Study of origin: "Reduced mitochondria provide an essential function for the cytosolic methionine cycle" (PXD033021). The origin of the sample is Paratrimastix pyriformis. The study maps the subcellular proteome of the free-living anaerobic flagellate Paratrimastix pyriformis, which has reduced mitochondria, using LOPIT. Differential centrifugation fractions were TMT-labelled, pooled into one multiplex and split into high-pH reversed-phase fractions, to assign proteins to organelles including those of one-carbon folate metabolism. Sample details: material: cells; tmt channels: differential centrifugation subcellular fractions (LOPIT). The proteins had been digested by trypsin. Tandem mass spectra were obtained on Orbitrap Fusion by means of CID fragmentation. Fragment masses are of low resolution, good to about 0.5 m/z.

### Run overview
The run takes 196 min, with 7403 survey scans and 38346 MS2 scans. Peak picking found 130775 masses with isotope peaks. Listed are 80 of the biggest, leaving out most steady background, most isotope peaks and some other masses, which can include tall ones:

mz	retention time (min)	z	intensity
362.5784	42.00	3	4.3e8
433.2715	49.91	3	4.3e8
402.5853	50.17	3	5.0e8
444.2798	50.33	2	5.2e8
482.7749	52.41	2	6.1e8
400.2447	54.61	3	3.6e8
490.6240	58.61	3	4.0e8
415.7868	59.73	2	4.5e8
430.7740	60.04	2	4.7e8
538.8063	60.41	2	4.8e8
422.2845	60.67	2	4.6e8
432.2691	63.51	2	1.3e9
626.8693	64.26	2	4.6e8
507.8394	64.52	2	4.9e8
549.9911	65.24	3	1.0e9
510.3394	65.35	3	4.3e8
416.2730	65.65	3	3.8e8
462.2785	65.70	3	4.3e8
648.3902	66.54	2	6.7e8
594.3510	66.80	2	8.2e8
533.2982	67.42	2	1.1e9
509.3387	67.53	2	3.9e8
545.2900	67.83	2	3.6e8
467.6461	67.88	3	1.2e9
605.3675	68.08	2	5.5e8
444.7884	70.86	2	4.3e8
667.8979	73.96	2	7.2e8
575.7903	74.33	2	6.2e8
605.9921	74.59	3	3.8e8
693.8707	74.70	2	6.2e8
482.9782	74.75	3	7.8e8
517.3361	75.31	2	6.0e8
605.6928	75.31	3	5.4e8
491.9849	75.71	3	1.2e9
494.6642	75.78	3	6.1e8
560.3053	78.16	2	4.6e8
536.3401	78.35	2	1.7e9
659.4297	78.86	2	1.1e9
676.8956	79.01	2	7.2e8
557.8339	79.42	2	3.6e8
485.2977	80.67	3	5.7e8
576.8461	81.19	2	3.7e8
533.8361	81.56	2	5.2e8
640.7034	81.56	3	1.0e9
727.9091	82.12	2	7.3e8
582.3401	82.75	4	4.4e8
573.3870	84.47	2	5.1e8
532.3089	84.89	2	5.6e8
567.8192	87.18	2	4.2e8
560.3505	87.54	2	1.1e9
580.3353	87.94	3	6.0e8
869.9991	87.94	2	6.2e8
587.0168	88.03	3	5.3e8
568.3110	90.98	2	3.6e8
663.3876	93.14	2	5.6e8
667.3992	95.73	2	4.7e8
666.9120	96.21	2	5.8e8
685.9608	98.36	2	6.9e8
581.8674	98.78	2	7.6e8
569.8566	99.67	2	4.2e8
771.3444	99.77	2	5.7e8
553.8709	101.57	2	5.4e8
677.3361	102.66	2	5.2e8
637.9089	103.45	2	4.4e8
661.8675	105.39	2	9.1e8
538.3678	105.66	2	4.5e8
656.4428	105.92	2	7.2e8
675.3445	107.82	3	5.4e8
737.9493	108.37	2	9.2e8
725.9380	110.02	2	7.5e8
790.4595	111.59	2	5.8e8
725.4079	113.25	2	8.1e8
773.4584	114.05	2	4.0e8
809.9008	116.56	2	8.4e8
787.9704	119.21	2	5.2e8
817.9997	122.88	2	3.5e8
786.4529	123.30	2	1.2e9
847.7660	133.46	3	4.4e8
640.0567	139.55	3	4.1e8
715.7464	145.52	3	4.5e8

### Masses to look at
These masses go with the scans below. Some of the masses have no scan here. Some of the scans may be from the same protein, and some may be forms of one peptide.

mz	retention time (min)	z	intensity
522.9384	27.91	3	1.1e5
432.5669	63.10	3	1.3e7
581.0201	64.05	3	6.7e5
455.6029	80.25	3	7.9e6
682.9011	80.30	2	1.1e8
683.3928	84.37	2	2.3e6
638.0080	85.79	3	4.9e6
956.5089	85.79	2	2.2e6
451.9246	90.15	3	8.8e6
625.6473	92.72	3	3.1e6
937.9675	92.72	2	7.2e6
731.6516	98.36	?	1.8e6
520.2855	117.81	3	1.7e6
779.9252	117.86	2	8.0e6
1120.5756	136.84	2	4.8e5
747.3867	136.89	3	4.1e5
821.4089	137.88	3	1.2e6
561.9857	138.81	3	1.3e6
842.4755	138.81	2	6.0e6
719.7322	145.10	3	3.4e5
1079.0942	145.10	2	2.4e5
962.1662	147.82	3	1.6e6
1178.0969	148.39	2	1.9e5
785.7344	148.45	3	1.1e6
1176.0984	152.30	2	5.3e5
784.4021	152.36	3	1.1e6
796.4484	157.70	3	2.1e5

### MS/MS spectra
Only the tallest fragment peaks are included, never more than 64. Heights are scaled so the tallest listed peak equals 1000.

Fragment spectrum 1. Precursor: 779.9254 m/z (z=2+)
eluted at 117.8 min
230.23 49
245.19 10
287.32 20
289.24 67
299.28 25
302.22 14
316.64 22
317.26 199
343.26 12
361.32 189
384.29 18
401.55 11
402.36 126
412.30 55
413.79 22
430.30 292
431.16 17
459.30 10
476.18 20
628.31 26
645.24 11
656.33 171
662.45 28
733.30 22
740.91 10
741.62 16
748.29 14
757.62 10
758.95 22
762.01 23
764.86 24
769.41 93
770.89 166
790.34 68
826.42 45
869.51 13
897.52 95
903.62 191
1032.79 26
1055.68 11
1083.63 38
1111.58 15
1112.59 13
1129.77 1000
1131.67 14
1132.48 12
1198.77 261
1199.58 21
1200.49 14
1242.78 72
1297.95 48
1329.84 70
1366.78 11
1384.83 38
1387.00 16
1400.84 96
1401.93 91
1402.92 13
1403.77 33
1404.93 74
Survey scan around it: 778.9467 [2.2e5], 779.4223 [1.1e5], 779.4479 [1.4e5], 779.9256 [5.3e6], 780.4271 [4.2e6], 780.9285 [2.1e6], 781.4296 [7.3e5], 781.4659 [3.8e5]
Best match: [TMT6plex]-SIPELGAWDVSR
ID confidence: 99%
Other possibilities: none
Peak labels: 1129.77: y10+, 430.30: b2+, 1198.77: b9+, 317.26: b1+, 903.62: y8+, 361.32: y3+, 656.33: b4+, 770.89: precursor-H2O++, 402.36: a2+, 897.52: b7+, 769.41: b5+, 1242.78: y11+, 790.34: y7+, 289.24: a1+, 412.30: b2-H2O+, 1297.95: b10+, 826.42: b6+, 1083.63: b8+, 1384.83: b11+, 662.45: y5+, 628.31: a4+, 733.30: y6+, 1199.58: b9+ iso1, 431.16: b2+ iso1

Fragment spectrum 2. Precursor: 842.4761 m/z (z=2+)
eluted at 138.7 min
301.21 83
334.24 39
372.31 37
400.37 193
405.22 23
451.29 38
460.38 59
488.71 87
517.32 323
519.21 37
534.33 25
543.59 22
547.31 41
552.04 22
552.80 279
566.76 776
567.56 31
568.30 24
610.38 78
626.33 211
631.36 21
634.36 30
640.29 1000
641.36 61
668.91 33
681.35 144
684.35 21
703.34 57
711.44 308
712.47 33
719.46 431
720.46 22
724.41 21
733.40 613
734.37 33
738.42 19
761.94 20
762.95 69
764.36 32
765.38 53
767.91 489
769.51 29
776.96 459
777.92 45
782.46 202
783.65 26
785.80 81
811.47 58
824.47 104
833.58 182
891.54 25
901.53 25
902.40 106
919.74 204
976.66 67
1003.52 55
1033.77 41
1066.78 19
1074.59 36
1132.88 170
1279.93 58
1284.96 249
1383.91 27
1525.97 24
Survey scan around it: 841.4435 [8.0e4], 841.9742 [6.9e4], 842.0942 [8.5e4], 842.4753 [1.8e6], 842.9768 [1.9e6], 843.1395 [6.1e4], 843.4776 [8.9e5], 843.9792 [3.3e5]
Best match: [TMT6plex]-AVPLATHGGVFWSL
ID confidence: 99%
Other possibilities: none
Peak labels: 640.29: b11++, 566.76: b10++, 733.40: b12++, 776.96: b13++, 517.32: b9++, 1284.96: y12+, 919.74: b7+, 782.46: b6+, 400.37: b2+, 833.58: precursor-H2O++, 1132.88: b10+, 681.35: b5+, 902.40: y8+, 488.71: b8++, 301.21: b1+, 610.38: b4+, 976.66: b8+, 1279.93: b11+, 1003.52: y9+, 765.38: y7+, 1033.77: b9+, 372.31: a2+, 1074.59: y10+, 1383.91: y13+, 783.65: b6+ iso1, 901.53: b7-H2O+, 891.54: a7+, 534.33: y4-H2O+, 405.22: y3+

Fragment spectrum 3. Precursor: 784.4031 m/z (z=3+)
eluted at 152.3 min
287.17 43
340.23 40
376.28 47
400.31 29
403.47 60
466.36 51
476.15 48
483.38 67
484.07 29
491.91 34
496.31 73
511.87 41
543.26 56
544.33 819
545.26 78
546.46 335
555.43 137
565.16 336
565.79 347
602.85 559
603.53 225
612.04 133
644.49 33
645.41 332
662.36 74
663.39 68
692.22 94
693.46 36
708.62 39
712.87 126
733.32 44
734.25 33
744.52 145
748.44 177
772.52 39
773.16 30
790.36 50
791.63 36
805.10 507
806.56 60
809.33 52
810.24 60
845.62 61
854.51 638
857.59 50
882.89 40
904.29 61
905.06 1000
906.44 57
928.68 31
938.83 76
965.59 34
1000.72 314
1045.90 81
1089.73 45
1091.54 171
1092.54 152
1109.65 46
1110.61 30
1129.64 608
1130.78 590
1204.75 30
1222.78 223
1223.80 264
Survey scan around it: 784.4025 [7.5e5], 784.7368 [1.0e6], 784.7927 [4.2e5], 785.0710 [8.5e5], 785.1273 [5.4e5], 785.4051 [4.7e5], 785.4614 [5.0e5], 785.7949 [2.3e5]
Relative to scan 1, this peptide measures about 792.35 Da heavier. Recurring here: that scan's y5+, y6+, y7+ and y10+. Moved by the same mass: scan 1's b1+ to 1109.65 (b8+ here), b2+ to 1222.78 (b9+ here).
Best match: [TMT6plex]-ESVFLC[Carbamidomethyl]GSIPELGAWDVSR
ID confidence: 99%
Other possibilities: none
Peak labels: 1129.64: y10+, 602.85: b9-H2O++, 565.16: y10++, 1222.78: b9+, 1091.54: b8-H2O+, 555.43: b8++, 612.04: b9++, 692.22: b4+, 1045.90: b17++, 662.36: y5+, 845.62: b14++, 790.36: y7+, 476.15: y4+, 1109.65: b8+, 733.32: y6+, 965.59: b6+, 1110.61: b8+ iso1

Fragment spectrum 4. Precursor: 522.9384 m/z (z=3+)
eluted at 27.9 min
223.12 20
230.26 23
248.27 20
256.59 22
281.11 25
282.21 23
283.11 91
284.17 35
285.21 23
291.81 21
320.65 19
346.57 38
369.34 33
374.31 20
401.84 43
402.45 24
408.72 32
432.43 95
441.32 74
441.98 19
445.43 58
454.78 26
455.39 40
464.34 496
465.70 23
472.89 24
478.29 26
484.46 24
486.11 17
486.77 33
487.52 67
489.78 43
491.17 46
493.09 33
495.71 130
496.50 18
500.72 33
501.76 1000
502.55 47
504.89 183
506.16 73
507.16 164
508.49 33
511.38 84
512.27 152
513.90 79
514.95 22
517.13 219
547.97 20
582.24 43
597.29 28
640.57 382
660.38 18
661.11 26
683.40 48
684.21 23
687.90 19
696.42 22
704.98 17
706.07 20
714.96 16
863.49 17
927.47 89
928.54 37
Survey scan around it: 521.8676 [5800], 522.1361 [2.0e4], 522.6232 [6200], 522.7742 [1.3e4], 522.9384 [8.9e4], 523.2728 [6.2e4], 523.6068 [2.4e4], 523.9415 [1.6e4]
Best match: [TMT6plex]-GPGAQPM[Oxidation]THAQAR
ID confidence: 99%
Other possibilities: none
Peak labels: 464.34: y8++, 640.57: b5+ or y12++, 517.13: precursor-H2O+++, 512.27: b4+, 927.47: y8+, 441.32: b3+, 445.43: y4+, 683.40: y6+, 582.24: y5+, 928.54: y8+ iso1, 597.29: b10++, 684.21: y6+ iso1, 374.31: y3+

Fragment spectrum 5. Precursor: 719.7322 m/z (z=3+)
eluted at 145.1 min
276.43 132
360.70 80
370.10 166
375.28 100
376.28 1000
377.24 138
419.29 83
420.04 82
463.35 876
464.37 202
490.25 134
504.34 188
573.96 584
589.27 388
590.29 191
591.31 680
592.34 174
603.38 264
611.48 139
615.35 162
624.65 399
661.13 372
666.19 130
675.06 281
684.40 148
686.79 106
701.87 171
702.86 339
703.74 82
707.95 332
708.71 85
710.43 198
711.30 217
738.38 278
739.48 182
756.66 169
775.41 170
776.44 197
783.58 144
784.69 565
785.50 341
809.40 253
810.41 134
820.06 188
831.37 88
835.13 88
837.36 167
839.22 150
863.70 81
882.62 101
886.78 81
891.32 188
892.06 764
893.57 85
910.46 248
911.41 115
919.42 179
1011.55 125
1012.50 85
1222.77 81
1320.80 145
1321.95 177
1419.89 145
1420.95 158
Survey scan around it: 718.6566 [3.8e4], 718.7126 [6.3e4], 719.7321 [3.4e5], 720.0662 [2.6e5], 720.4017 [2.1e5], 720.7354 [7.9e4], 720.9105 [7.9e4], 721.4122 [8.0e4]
Best match: VDFQVGYTTPLVVFQSK[TMT6plex]
ID confidence: 99%
Other possibilities: none
Peak labels: 376.28: y1+, 463.35: y2+, 591.31: y3+, 573.96: y8++, 624.65: y9++, 589.27: b5+, 661.13: b12++, 675.06: y10++, 738.38: y4+, 809.40: b7+, 910.46: b8+, 464.37: y2+ iso1, 710.43: b13++, 590.29: b5+ iso1, 891.32: b16++, 592.34: y3+ iso1, 756.66: y11++, 837.36: y5+, 1420.95: b13+ iso1, 1320.80: b12+, 1419.89: b13+, 611.48: b11++, 377.24: y1+ iso1, 490.25: b4+, 810.41: b7+ iso1, 1011.55: b9+, 911.41: b8+ iso1, 882.62: b16-H2O++, 1012.50: b9+ iso1, 419.29: y5++

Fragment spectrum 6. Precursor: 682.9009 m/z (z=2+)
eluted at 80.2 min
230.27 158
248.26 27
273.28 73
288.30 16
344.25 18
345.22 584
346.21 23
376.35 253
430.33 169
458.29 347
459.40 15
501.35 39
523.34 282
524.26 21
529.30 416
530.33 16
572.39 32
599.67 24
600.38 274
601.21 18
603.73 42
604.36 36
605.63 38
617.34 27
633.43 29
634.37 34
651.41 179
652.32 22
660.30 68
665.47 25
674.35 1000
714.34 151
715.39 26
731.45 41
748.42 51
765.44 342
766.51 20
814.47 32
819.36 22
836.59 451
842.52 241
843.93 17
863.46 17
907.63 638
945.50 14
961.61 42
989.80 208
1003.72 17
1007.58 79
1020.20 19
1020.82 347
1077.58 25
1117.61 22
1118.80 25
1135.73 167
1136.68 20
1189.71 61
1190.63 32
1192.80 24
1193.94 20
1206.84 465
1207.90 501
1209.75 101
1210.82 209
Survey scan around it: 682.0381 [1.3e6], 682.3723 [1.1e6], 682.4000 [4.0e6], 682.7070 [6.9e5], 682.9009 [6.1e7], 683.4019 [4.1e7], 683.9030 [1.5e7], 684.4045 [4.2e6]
Best match: [TMT6plex]-DIAANQFK[TMT6plex]
ID confidence: 99%
Other possibilities: none
Peak labels: 674.35: precursor-H2O++, 907.63: y6+, 345.22: b1+, 836.59: y5+, 529.30: b3+, 1020.82: y7+, 458.29: b2+, 765.44: y4+, 523.34: y2+, 600.38: b4+, 376.35: y1+, 842.52: b6+, 651.41: y3+, 430.33: a2+, 714.34: b5+, 748.42: y4-NH3+, 961.61: a7+, 501.35: a3+, 634.37: y3-NH3+, 572.39: a4+, 814.47: a6+, 633.43: y3-H2O+, 715.39: b5+ iso1, 652.32: y3+ iso1, 524.26: y2+ iso1, 766.51: y4+ iso1, 601.21: b4+ iso1, 530.33: b3+ iso1, 459.40: b2+ iso1

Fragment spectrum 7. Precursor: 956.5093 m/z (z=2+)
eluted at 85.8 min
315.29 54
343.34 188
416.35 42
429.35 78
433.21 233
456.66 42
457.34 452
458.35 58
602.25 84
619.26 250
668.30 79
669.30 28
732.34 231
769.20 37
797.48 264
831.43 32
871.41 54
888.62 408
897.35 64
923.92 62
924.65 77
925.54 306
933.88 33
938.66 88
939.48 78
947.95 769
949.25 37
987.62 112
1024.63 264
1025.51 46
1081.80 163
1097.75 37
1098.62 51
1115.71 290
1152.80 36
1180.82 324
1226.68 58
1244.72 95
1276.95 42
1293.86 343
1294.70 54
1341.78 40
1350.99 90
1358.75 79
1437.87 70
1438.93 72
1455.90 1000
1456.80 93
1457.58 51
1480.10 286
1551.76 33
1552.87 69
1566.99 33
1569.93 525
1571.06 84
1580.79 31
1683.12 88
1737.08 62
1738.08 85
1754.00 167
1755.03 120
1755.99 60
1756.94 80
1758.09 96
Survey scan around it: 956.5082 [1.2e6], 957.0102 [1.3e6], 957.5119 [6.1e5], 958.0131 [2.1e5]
Best match: [TMT6plex]-LNPNEQVGVIGESGNR
ID confidence: 99%
Other possibilities: none
Peak labels: 1455.90: y14+, 947.95: precursor-H2O++, 1569.93: y15+, 457.34: b2+, 888.62: y9+, 1293.86: b10+, 1180.82: b9+, 925.54: b6+, 1115.71: y11+, 1480.10: b12+, 797.48: b5+, 1024.63: b7+, 619.26: y6+, 433.21: y4+, 732.34: y7+, 343.34: b1+, 1081.80: b8+, 987.62: y10+, 1244.72: y12+, 1456.80: y14+ iso1, 1350.99: b11+, 1738.08: b15+, 602.25: y6-NH3+, 1571.06: y15+ iso1, 668.30: b4+, 1358.75: y13+, 429.35: a2+, 1438.93: y14-NH3+, 1437.87: y14-H2O+, 1552.87: y15-NH3+, 458.35: b2+ iso1, 1226.68: y12-H2O+, 315.29: a1+, 871.41: y9-NH3+, 1294.70: b10+ iso1, 1098.62: y11-NH3+, 1025.51: b7+ iso1, 1276.95: b10-NH3+, 1341.78: y13-NH3+, 1097.75: y11-H2O+, 1152.80: a9+, 1566.99: b13+, 1551.76: y15-H2O+, 831.43: y8+, 669.30: b4+ iso1

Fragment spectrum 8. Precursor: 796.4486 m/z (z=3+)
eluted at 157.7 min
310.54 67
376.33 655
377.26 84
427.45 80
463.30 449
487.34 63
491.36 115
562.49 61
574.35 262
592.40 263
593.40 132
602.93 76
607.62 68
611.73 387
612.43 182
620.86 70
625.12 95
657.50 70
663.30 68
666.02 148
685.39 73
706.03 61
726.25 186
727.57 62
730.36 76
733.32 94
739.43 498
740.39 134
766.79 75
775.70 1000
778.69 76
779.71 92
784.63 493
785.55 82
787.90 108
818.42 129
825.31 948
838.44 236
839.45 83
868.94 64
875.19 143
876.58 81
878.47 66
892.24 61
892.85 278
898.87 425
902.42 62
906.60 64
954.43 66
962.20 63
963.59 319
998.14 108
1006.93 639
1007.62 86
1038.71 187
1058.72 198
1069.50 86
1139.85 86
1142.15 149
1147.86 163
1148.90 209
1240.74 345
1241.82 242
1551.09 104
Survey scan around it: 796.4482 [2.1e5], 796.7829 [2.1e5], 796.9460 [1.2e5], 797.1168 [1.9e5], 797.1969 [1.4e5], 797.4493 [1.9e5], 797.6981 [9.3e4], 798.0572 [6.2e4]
Compared with scan 5, this peptide measures about 230.15 Da heavier. Recurring here: scan 5's y1+, y2+ and y9++. Shifted by that mass, divided by the ion's charge: scan 5's b11++ to 726.25, b13++ to 825.31.
Best match: [TMT6plex]-VDFQVGYTTPLVVFQ[Deamidated]SK[TMT6plex]
ID confidence: 99%
Other possibilities: none
Peak labels: 775.70: b12++, 825.31: b13++, 376.33: y1+, 1006.93: b16++, 739.43: y4+, 463.30: y2+, 898.87: b14++ or y14++, 611.73: b9-H2O++, 1240.74: b9+, 592.40: y3+, 574.35: y8++ or y3-H2O+, 1241.82: b9+ iso1, 838.44: y5+, 1038.71: b7+, 726.25: b11++, 1147.86: y8+, 740.39: y4+ iso1, 593.40: y3+ iso1, 818.42: b5+, 625.12: y9++, 1139.85: b8+, 377.26: y1+ iso1, 839.45: y5+ iso1, 620.86: b9++

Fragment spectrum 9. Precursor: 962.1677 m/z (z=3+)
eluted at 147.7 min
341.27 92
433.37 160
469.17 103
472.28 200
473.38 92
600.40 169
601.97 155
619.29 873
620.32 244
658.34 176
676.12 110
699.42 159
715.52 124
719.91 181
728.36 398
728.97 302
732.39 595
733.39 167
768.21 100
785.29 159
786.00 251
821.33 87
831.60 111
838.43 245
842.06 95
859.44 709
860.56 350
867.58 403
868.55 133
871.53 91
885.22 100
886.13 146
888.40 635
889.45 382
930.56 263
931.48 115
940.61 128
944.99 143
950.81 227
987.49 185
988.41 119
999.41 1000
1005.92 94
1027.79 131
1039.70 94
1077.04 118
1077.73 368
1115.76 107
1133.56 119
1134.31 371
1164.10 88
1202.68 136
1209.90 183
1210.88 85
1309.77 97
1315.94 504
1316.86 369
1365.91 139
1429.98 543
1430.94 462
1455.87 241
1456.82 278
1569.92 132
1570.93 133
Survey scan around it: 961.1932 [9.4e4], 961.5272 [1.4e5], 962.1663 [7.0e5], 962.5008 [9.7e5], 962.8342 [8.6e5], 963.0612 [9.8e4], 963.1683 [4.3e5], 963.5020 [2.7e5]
Against scan 7, the neutral mass is about 972.48 Da heavier. The peaks in common include scan 7's y4+, y6+, y7+, y9+, y10+, y11+, y14+ and y15+. Shifted by that mass: that scan's b1+ to 1315.94 (b9+ here), b2+ to 1429.98 (b10+ here).
Best match: [TMT6plex]-QLEVC[Carbamidomethyl]VPFLNPNEQVGVIGESGNR
ID confidence: 99%
Other possibilities: none
Peak labels: 999.41: b15++, 619.29: y6+, 859.44: b5+, 888.40: y9+, 732.39: y7+, 1429.98: b10+, 1315.94: b9+, 1430.94: b10+ iso1, 728.36: y14++, 889.45: y9+ iso1, 1316.86: b9+ iso1, 860.56: b5+ iso1, 930.56: a6+, 620.32: y6+ iso1, 1455.87: y14+, 987.49: y10+, 600.40: b3+, 733.39: y7+ iso1, 433.37: y4+, 785.29: y15++, 699.42: b4+, 1202.68: b8+, 1570.93: y15+ iso1, 1569.92: y15+, 1027.79: b16++, 940.61: b6-H2O+ or b14-H2O++, 1133.56: b18++, 988.41: y10+ iso1, 1077.04: b17++, 1115.76: y11+, 842.06: y16++, 871.53: y9-NH3+, 821.33: b12++

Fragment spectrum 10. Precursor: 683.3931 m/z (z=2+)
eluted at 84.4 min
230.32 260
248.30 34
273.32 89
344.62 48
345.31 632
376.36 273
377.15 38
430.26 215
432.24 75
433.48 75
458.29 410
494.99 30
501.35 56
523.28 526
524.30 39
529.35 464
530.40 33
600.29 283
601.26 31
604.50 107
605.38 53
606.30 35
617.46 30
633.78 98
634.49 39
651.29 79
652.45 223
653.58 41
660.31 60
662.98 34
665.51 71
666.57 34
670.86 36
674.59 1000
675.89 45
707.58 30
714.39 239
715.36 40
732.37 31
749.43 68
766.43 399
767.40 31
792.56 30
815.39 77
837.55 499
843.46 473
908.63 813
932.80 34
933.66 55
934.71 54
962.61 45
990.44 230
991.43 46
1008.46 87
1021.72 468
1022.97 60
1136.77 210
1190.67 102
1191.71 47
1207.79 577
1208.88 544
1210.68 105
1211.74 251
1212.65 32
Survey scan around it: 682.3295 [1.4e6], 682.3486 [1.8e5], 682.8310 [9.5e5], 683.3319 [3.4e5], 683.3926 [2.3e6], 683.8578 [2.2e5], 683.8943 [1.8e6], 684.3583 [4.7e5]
Relative to scan 6, this peptide measures about 0.98 Da heavier. Shared peaks include that scan's b1+, b2+, b3+, b4+, b5+, y1+ and y2+.
Best match: [TMT6plex]-DIAANQ[Deamidated]FK[TMT6plex]
ID confidence: 95%
Other possibilities: none
Peak labels: 674.59: precursor-H2O++, 908.63: y6+, 345.31: b1+, 523.28: y2+, 837.55: y5+, 843.46: b6+, 1021.72: y7+, 529.35: b3+, 458.29: b2+, 766.43: y4+, 600.29: b4+, 376.36: y1+, 714.39: b5+, 990.44: b7+, 652.45: y3+, 430.26: a2+, 749.43: y4-NH3+, 501.35: a3+, 991.43: b7+ iso1, 962.61: a7+, 653.58: y3+ iso1, 715.36: b5+ iso1, 524.30: y2+ iso1, 634.49: y3-H2O+, 530.40: b3+ iso1, 767.40: y4+ iso1, 601.26: b4+ iso1

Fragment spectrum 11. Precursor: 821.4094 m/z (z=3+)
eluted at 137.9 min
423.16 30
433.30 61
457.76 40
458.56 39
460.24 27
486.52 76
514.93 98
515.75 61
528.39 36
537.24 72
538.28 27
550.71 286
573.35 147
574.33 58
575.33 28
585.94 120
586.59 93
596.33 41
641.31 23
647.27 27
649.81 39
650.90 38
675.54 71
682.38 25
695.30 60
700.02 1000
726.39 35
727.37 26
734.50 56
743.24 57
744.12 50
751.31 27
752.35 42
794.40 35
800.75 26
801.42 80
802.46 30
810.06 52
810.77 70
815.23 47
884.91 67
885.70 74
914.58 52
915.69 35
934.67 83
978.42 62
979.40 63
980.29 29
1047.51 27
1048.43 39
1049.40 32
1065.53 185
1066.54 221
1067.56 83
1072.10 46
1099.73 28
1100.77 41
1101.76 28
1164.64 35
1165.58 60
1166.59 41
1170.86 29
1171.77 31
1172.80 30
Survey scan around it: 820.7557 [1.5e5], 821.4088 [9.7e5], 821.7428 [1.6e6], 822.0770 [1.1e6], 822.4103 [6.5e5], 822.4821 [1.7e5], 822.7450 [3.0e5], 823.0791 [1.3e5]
Best match: [TMT6plex]-MVIPMLGGAAQVSYDYNTM[Oxidation]R
ID confidence: 99%
Other possibilities: none
Peak labels: 1065.53: y8+, 573.35: b3+, 585.94: b10++, 514.93: b8++, 801.42: b5+, 537.24: y4+, 978.42: y7+, 574.33: b3+ iso1, 914.58: b6+, 1048.43: y8-NH3+, 915.69: b6+ iso1, 1049.40: y8-NH3+ iso1, 802.46: b5+ iso1, 423.16: y3+, 1099.73: b9+, 460.24: b2+, 538.28: y4+ iso1

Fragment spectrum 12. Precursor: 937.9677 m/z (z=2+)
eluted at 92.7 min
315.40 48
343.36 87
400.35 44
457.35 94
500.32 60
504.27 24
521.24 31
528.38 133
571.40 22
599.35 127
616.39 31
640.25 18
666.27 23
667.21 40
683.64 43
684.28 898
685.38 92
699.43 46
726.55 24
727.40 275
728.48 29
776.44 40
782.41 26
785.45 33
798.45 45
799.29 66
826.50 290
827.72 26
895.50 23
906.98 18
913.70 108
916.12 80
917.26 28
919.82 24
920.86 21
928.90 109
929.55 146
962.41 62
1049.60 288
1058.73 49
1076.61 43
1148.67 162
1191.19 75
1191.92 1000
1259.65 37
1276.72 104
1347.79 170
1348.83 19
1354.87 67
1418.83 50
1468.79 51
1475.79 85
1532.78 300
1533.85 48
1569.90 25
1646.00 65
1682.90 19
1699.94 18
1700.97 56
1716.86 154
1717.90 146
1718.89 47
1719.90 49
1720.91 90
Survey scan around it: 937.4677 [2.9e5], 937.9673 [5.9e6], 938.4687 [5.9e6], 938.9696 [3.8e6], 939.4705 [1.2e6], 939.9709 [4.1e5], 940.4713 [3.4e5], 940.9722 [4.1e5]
Best match: [TMT6plex]-LGGAAQVSYDYNTMR
ID confidence: 99%
Other possibilities: none
Peak labels: 1191.92: b10+, 684.28: y5+, 1532.78: y14+, 826.50: b7+, 1049.60: y8+, 727.40: b6+, 1347.79: y11+, 1148.67: y9+, 528.38: b4+, 599.35: b5+, 928.90: precursor-H2O++, 913.70: b8+, 1276.72: y10+, 457.35: b3+, 685.38: y5+ iso1, 343.36: b1+, 1475.79: y13+, 1354.87: b11+, 799.29: y6+, 962.41: y7+, 500.32: a4+, 1700.97: b14+, 1468.79: b12+, 1418.83: y12+, 1058.73: b9-H2O+, 315.40: a1+, 1533.85: y14+ iso1, 699.43: a6+, 400.35: b2+, 1076.61: b9+, 1259.65: y10-NH3+, 521.24: y4+, 728.48: b6+ iso1, 782.41: y6-NH3+, 1569.90: b13+, 504.27: y4-NH3+, 895.50: b8-H2O+, 571.40: a5+, 1348.83: y11+ iso1, 1682.90: b14-H2O+

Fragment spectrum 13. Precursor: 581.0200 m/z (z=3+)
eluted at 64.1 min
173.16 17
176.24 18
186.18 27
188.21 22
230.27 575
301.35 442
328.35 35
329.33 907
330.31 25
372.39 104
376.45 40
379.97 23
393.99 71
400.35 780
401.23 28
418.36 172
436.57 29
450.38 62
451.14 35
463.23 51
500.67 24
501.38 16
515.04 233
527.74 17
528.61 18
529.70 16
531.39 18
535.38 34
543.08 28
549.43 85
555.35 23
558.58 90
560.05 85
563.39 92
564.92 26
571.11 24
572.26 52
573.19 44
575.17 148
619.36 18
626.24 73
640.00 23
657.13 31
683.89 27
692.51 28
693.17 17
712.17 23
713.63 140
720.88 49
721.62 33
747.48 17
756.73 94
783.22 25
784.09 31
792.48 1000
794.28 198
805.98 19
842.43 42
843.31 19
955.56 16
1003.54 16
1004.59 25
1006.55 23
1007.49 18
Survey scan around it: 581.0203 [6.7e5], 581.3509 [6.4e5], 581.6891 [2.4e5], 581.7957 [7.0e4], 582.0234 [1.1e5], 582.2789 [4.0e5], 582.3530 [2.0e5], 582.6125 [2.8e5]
Best match: [TMT6plex]-AQK[TMT6plex]IESYSK[TMT6plex]
ID confidence: 95%
Other possibilities: none
Peak labels: 301.35: b1+, 515.04: b5++, 575.17: precursor-H2O+++, 713.63: y4+, 558.58: b6++, 549.43: b6-H2O++, 393.99: b3++, 450.38: b4++, 463.23: y2+, 842.43: y5+, 376.45: y1+, 657.13: y7++, 640.00: b7++, 843.31: y5+ iso1, 955.56: y6+

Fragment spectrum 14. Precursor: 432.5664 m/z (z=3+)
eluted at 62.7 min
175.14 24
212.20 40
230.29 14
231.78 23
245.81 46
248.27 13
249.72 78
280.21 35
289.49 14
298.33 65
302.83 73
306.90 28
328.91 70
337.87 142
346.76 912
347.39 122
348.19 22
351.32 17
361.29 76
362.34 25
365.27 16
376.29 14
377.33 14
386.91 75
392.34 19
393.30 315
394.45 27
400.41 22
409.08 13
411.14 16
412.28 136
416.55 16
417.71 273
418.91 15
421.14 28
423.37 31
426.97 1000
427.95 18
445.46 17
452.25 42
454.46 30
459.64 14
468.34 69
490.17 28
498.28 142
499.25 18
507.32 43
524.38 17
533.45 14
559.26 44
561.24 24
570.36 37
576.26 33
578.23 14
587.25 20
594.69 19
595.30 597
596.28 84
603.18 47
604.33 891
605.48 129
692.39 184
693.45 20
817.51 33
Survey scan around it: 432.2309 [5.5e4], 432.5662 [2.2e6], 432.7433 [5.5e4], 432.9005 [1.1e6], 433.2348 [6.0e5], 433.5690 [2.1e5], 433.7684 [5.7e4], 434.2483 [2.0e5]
Best match: [TMT6plex]-YPNPPHWR
ID confidence: 99%
Other possibilities: none
Peak labels: 426.97: precursor-H2O+++, 346.76: y5++, 604.33: b3+, 595.30: y4+, 393.30: b1+, 692.39: y5+, 337.87: y5-H2O++, 498.28: y3+, 605.48: b3+ iso1, 596.28: y4+ iso1, 249.72: y3++, 361.29: y2+, 468.34: b6++, 298.33: y4++, 452.25: y7++, 576.26: a3+, 394.45: b1+ iso1, 362.34: y2+ iso1, 561.24: b7++, 175.14: y1+, 693.45: y5+ iso1, 499.25: y3+ iso1

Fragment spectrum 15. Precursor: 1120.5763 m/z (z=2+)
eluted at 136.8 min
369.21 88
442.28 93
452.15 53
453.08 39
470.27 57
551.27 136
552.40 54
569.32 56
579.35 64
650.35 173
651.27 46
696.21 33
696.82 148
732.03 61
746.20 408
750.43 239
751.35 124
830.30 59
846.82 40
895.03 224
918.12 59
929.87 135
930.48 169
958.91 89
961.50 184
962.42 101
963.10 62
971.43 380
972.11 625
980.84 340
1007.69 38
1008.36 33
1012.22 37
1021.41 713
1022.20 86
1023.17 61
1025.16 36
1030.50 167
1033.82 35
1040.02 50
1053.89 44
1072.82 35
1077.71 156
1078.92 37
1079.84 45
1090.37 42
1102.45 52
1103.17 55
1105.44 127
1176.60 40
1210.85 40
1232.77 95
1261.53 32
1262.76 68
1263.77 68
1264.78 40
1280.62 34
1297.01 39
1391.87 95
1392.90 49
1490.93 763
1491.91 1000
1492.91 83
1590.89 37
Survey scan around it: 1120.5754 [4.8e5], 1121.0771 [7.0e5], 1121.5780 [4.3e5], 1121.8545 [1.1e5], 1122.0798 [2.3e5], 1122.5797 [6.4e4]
Best match: [TMT6plex]-VLHAPVDWDEVPAEATVY
ID confidence: 99%
Other possibilities: none
Peak labels: 1490.93: b11+, 746.20: b11++, 980.84: b16++, 750.43: y7+, 961.50: b7+, 650.35: b4+, 551.27: a3+, 751.35: y7+ iso1, 962.42: b7+ iso1, 1391.87: b10+, 442.28: b2+, 1262.76: b9+, 1263.77: b9+ iso1, 579.35: b3+, 1392.90: b10+ iso1, 651.27: b4+ iso1, 1590.89: y14+, 1261.53: y11-H2O+

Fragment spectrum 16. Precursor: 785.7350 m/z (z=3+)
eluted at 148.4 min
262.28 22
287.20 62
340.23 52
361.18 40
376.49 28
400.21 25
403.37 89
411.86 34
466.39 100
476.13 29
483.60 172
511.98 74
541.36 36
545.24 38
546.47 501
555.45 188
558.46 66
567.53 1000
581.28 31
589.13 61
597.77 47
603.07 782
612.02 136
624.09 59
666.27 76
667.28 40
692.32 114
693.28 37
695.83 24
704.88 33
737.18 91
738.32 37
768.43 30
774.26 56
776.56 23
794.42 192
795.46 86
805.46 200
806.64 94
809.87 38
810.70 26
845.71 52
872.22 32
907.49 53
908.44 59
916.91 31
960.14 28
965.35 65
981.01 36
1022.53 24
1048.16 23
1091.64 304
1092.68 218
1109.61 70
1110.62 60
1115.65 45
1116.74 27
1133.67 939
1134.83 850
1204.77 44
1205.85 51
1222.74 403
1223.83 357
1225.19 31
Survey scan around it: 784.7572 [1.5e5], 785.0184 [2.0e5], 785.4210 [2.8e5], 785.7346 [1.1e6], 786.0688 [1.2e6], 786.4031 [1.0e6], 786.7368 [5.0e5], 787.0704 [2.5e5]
Compared with scan 3, the neutral mass is about 4.00 Da heavier. Shared peaks include that scan's b4+, b6+, b8+, b8++, b9+, b9++ and y4+. Moved by the same mass, divided by the ion's charge: that scan's y5+ to 666.27, y6+ to 737.18, y7+ to 794.42, y10+ to 1133.67, y10++ to 567.53.
Best match: [TMT6plex]-ESVFLC[Carbamidomethyl]GSIPELGAW[Trp->Kynurenin]DVSR
ID confidence: 90%
Other possibilities: none
Peak labels: 567.53: y10++, 1133.67: y10+, 1134.83: y10+ iso1, 603.07: b9-H2O++, 1222.74: b9+, 1223.83: b9+ iso1, 805.46: b5+, 794.42: y7+, 555.45: b8++, 612.02: b9++, 692.32: b4+, 806.64: b5+ iso1, 737.18: y6+, 403.37: b5++, 795.46: y7+ iso1, 666.27: y5+, 1109.61: b8+, 965.35: b6+, 1110.62: b8+ iso1, 624.09: y11++, 907.49: y8+, 361.18: y3+, 545.24: b3+, 809.87: b13++, 738.32: y6+ iso1, 693.28: b4+ iso1, 476.13: y4+, 1022.53: b7+, 695.83: y13++, 262.28: y2+

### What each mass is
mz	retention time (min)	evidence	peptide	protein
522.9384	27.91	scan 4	[TMT6plex]-GPGAQPM[Oxidation]THAQAR	4-alpha-glucanotransferase (A0ABQ8UTR8)
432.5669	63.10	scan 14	[TMT6plex]-YPNPPHWR	4-alpha-glucanotransferase (A0ABQ8UTR8)
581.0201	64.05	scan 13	[TMT6plex]-AQK[TMT6plex]IESYSK[TMT6plex]	Dolichyl-diphosphooligosaccharide--protein glycosyltransferase subunit 1 (A0ABQ8UTC9)
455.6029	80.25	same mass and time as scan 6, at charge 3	[TMT6plex]-DIAANQFK[TMT6plex]	Dolichyl-diphosphooligosaccharide--protein glycosyltransferase subunit 1 (A0ABQ8UTC9)
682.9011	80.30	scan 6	[TMT6plex]-DIAANQFK[TMT6plex]	Dolichyl-diphosphooligosaccharide--protein glycosyltransferase subunit 1 (A0ABQ8UTC9)
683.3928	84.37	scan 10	[TMT6plex]-DIAANQ[Deamidated]FK[TMT6plex]	Dolichyl-diphosphooligosaccharide--protein glycosyltransferase subunit 1 (A0ABQ8UTC9)
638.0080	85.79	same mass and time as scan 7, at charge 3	[TMT6plex]-LNPNEQVGVIGESGNR	4-alpha-glucanotransferase (A0ABQ8UTR8)
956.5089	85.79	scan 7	[TMT6plex]-LNPNEQVGVIGESGNR	4-alpha-glucanotransferase (A0ABQ8UTR8)
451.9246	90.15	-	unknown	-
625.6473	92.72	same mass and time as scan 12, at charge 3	[TMT6plex]-LGGAAQVSYDYNTMR	Dolichyl-diphosphooligosaccharide--protein glycosyltransferase subunit 1 (A0ABQ8UTC9)
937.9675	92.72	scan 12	[TMT6plex]-LGGAAQVSYDYNTMR	Dolichyl-diphosphooligosaccharide--protein glycosyltransferase subunit 1 (A0ABQ8UTC9)
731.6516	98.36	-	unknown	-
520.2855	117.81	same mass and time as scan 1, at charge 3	[TMT6plex]-SIPELGAWDVSR	4-alpha-glucanotransferase (A0ABQ8UTR8)
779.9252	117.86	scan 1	[TMT6plex]-SIPELGAWDVSR	4-alpha-glucanotransferase (A0ABQ8UTR8)
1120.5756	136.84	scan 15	[TMT6plex]-VLHAPVDWDEVPAEATVY	4-alpha-glucanotransferase (A0ABQ8UTR8)
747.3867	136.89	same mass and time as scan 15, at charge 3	[TMT6plex]-VLHAPVDWDEVPAEATVY	4-alpha-glucanotransferase (A0ABQ8UTR8)
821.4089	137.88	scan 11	[TMT6plex]-MVIPMLGGAAQVSYDYNTM[Oxidation]R	Dolichyl-diphosphooligosaccharide--protein glycosyltransferase subunit 1 (A0ABQ8UTC9)
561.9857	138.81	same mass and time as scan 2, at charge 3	[TMT6plex]-AVPLATHGGVFWSL	4-alpha-glucanotransferase (A0ABQ8UTR8)
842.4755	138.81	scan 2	[TMT6plex]-AVPLATHGGVFWSL	4-alpha-glucanotransferase (A0ABQ8UTR8)
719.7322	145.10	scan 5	VDFQVGYTTPLVVFQSK[TMT6plex]	Dolichyl-diphosphooligosaccharide--protein glycosyltransferase subunit 1 (A0ABQ8UTC9)
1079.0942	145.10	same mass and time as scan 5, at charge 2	VDFQVGYTTPLVVFQSK[TMT6plex]	Dolichyl-diphosphooligosaccharide--protein glycosyltransferase subunit 1 (A0ABQ8UTC9)
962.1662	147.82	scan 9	[TMT6plex]-QLEVC[Carbamidomethyl]VPFLNPNEQVGVIGESGNR	4-alpha-glucanotransferase (A0ABQ8UTR8)
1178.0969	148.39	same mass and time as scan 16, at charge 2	[TMT6plex]-ESVFLC[Carbamidomethyl]GSIPELGAW[Trp->Kynurenin]DVSR	4-alpha-glucanotransferase (A0ABQ8UTR8)
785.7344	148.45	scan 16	[TMT6plex]-ESVFLC[Carbamidomethyl]GSIPELGAW[Trp->Kynurenin]DVSR	4-alpha-glucanotransferase (A0ABQ8UTR8)
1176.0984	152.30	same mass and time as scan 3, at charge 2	[TMT6plex]-ESVFLC[Carbamidomethyl]GSIPELGAWDVSR	4-alpha-glucanotransferase (A0ABQ8UTR8)
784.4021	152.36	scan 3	[TMT6plex]-ESVFLC[Carbamidomethyl]GSIPELGAWDVSR	4-alpha-glucanotransferase (A0ABQ8UTR8)
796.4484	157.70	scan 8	[TMT6plex]-VDFQVGYTTPLVVFQ[Deamidated]SK[TMT6plex]	Dolichyl-diphosphooligosaccharide--protein glycosyltransferase subunit 1 (A0ABQ8UTC9)

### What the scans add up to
- Scans 1, 2, 3, 4, 7, 9, 14, 15 and 16: 8 peptides of 4-alpha-glucanotransferase (PAPYR_1866, A0ABQ8UTR8). These scans cover residues 66-98, 189-212, 268-298 and 322-329 of its 1027 residues.
- Scans 5, 6, 8, 10, 11, 12 and 13: 5 peptides of Dolichyl-diphosphooligosaccharide--protein glycosyltransferase subunit 1 (PAPYR_1777, A0ABQ8UTC9). These scans cover residues 211-219, 238-245, 361-377 and 452-471 of its 754 residues.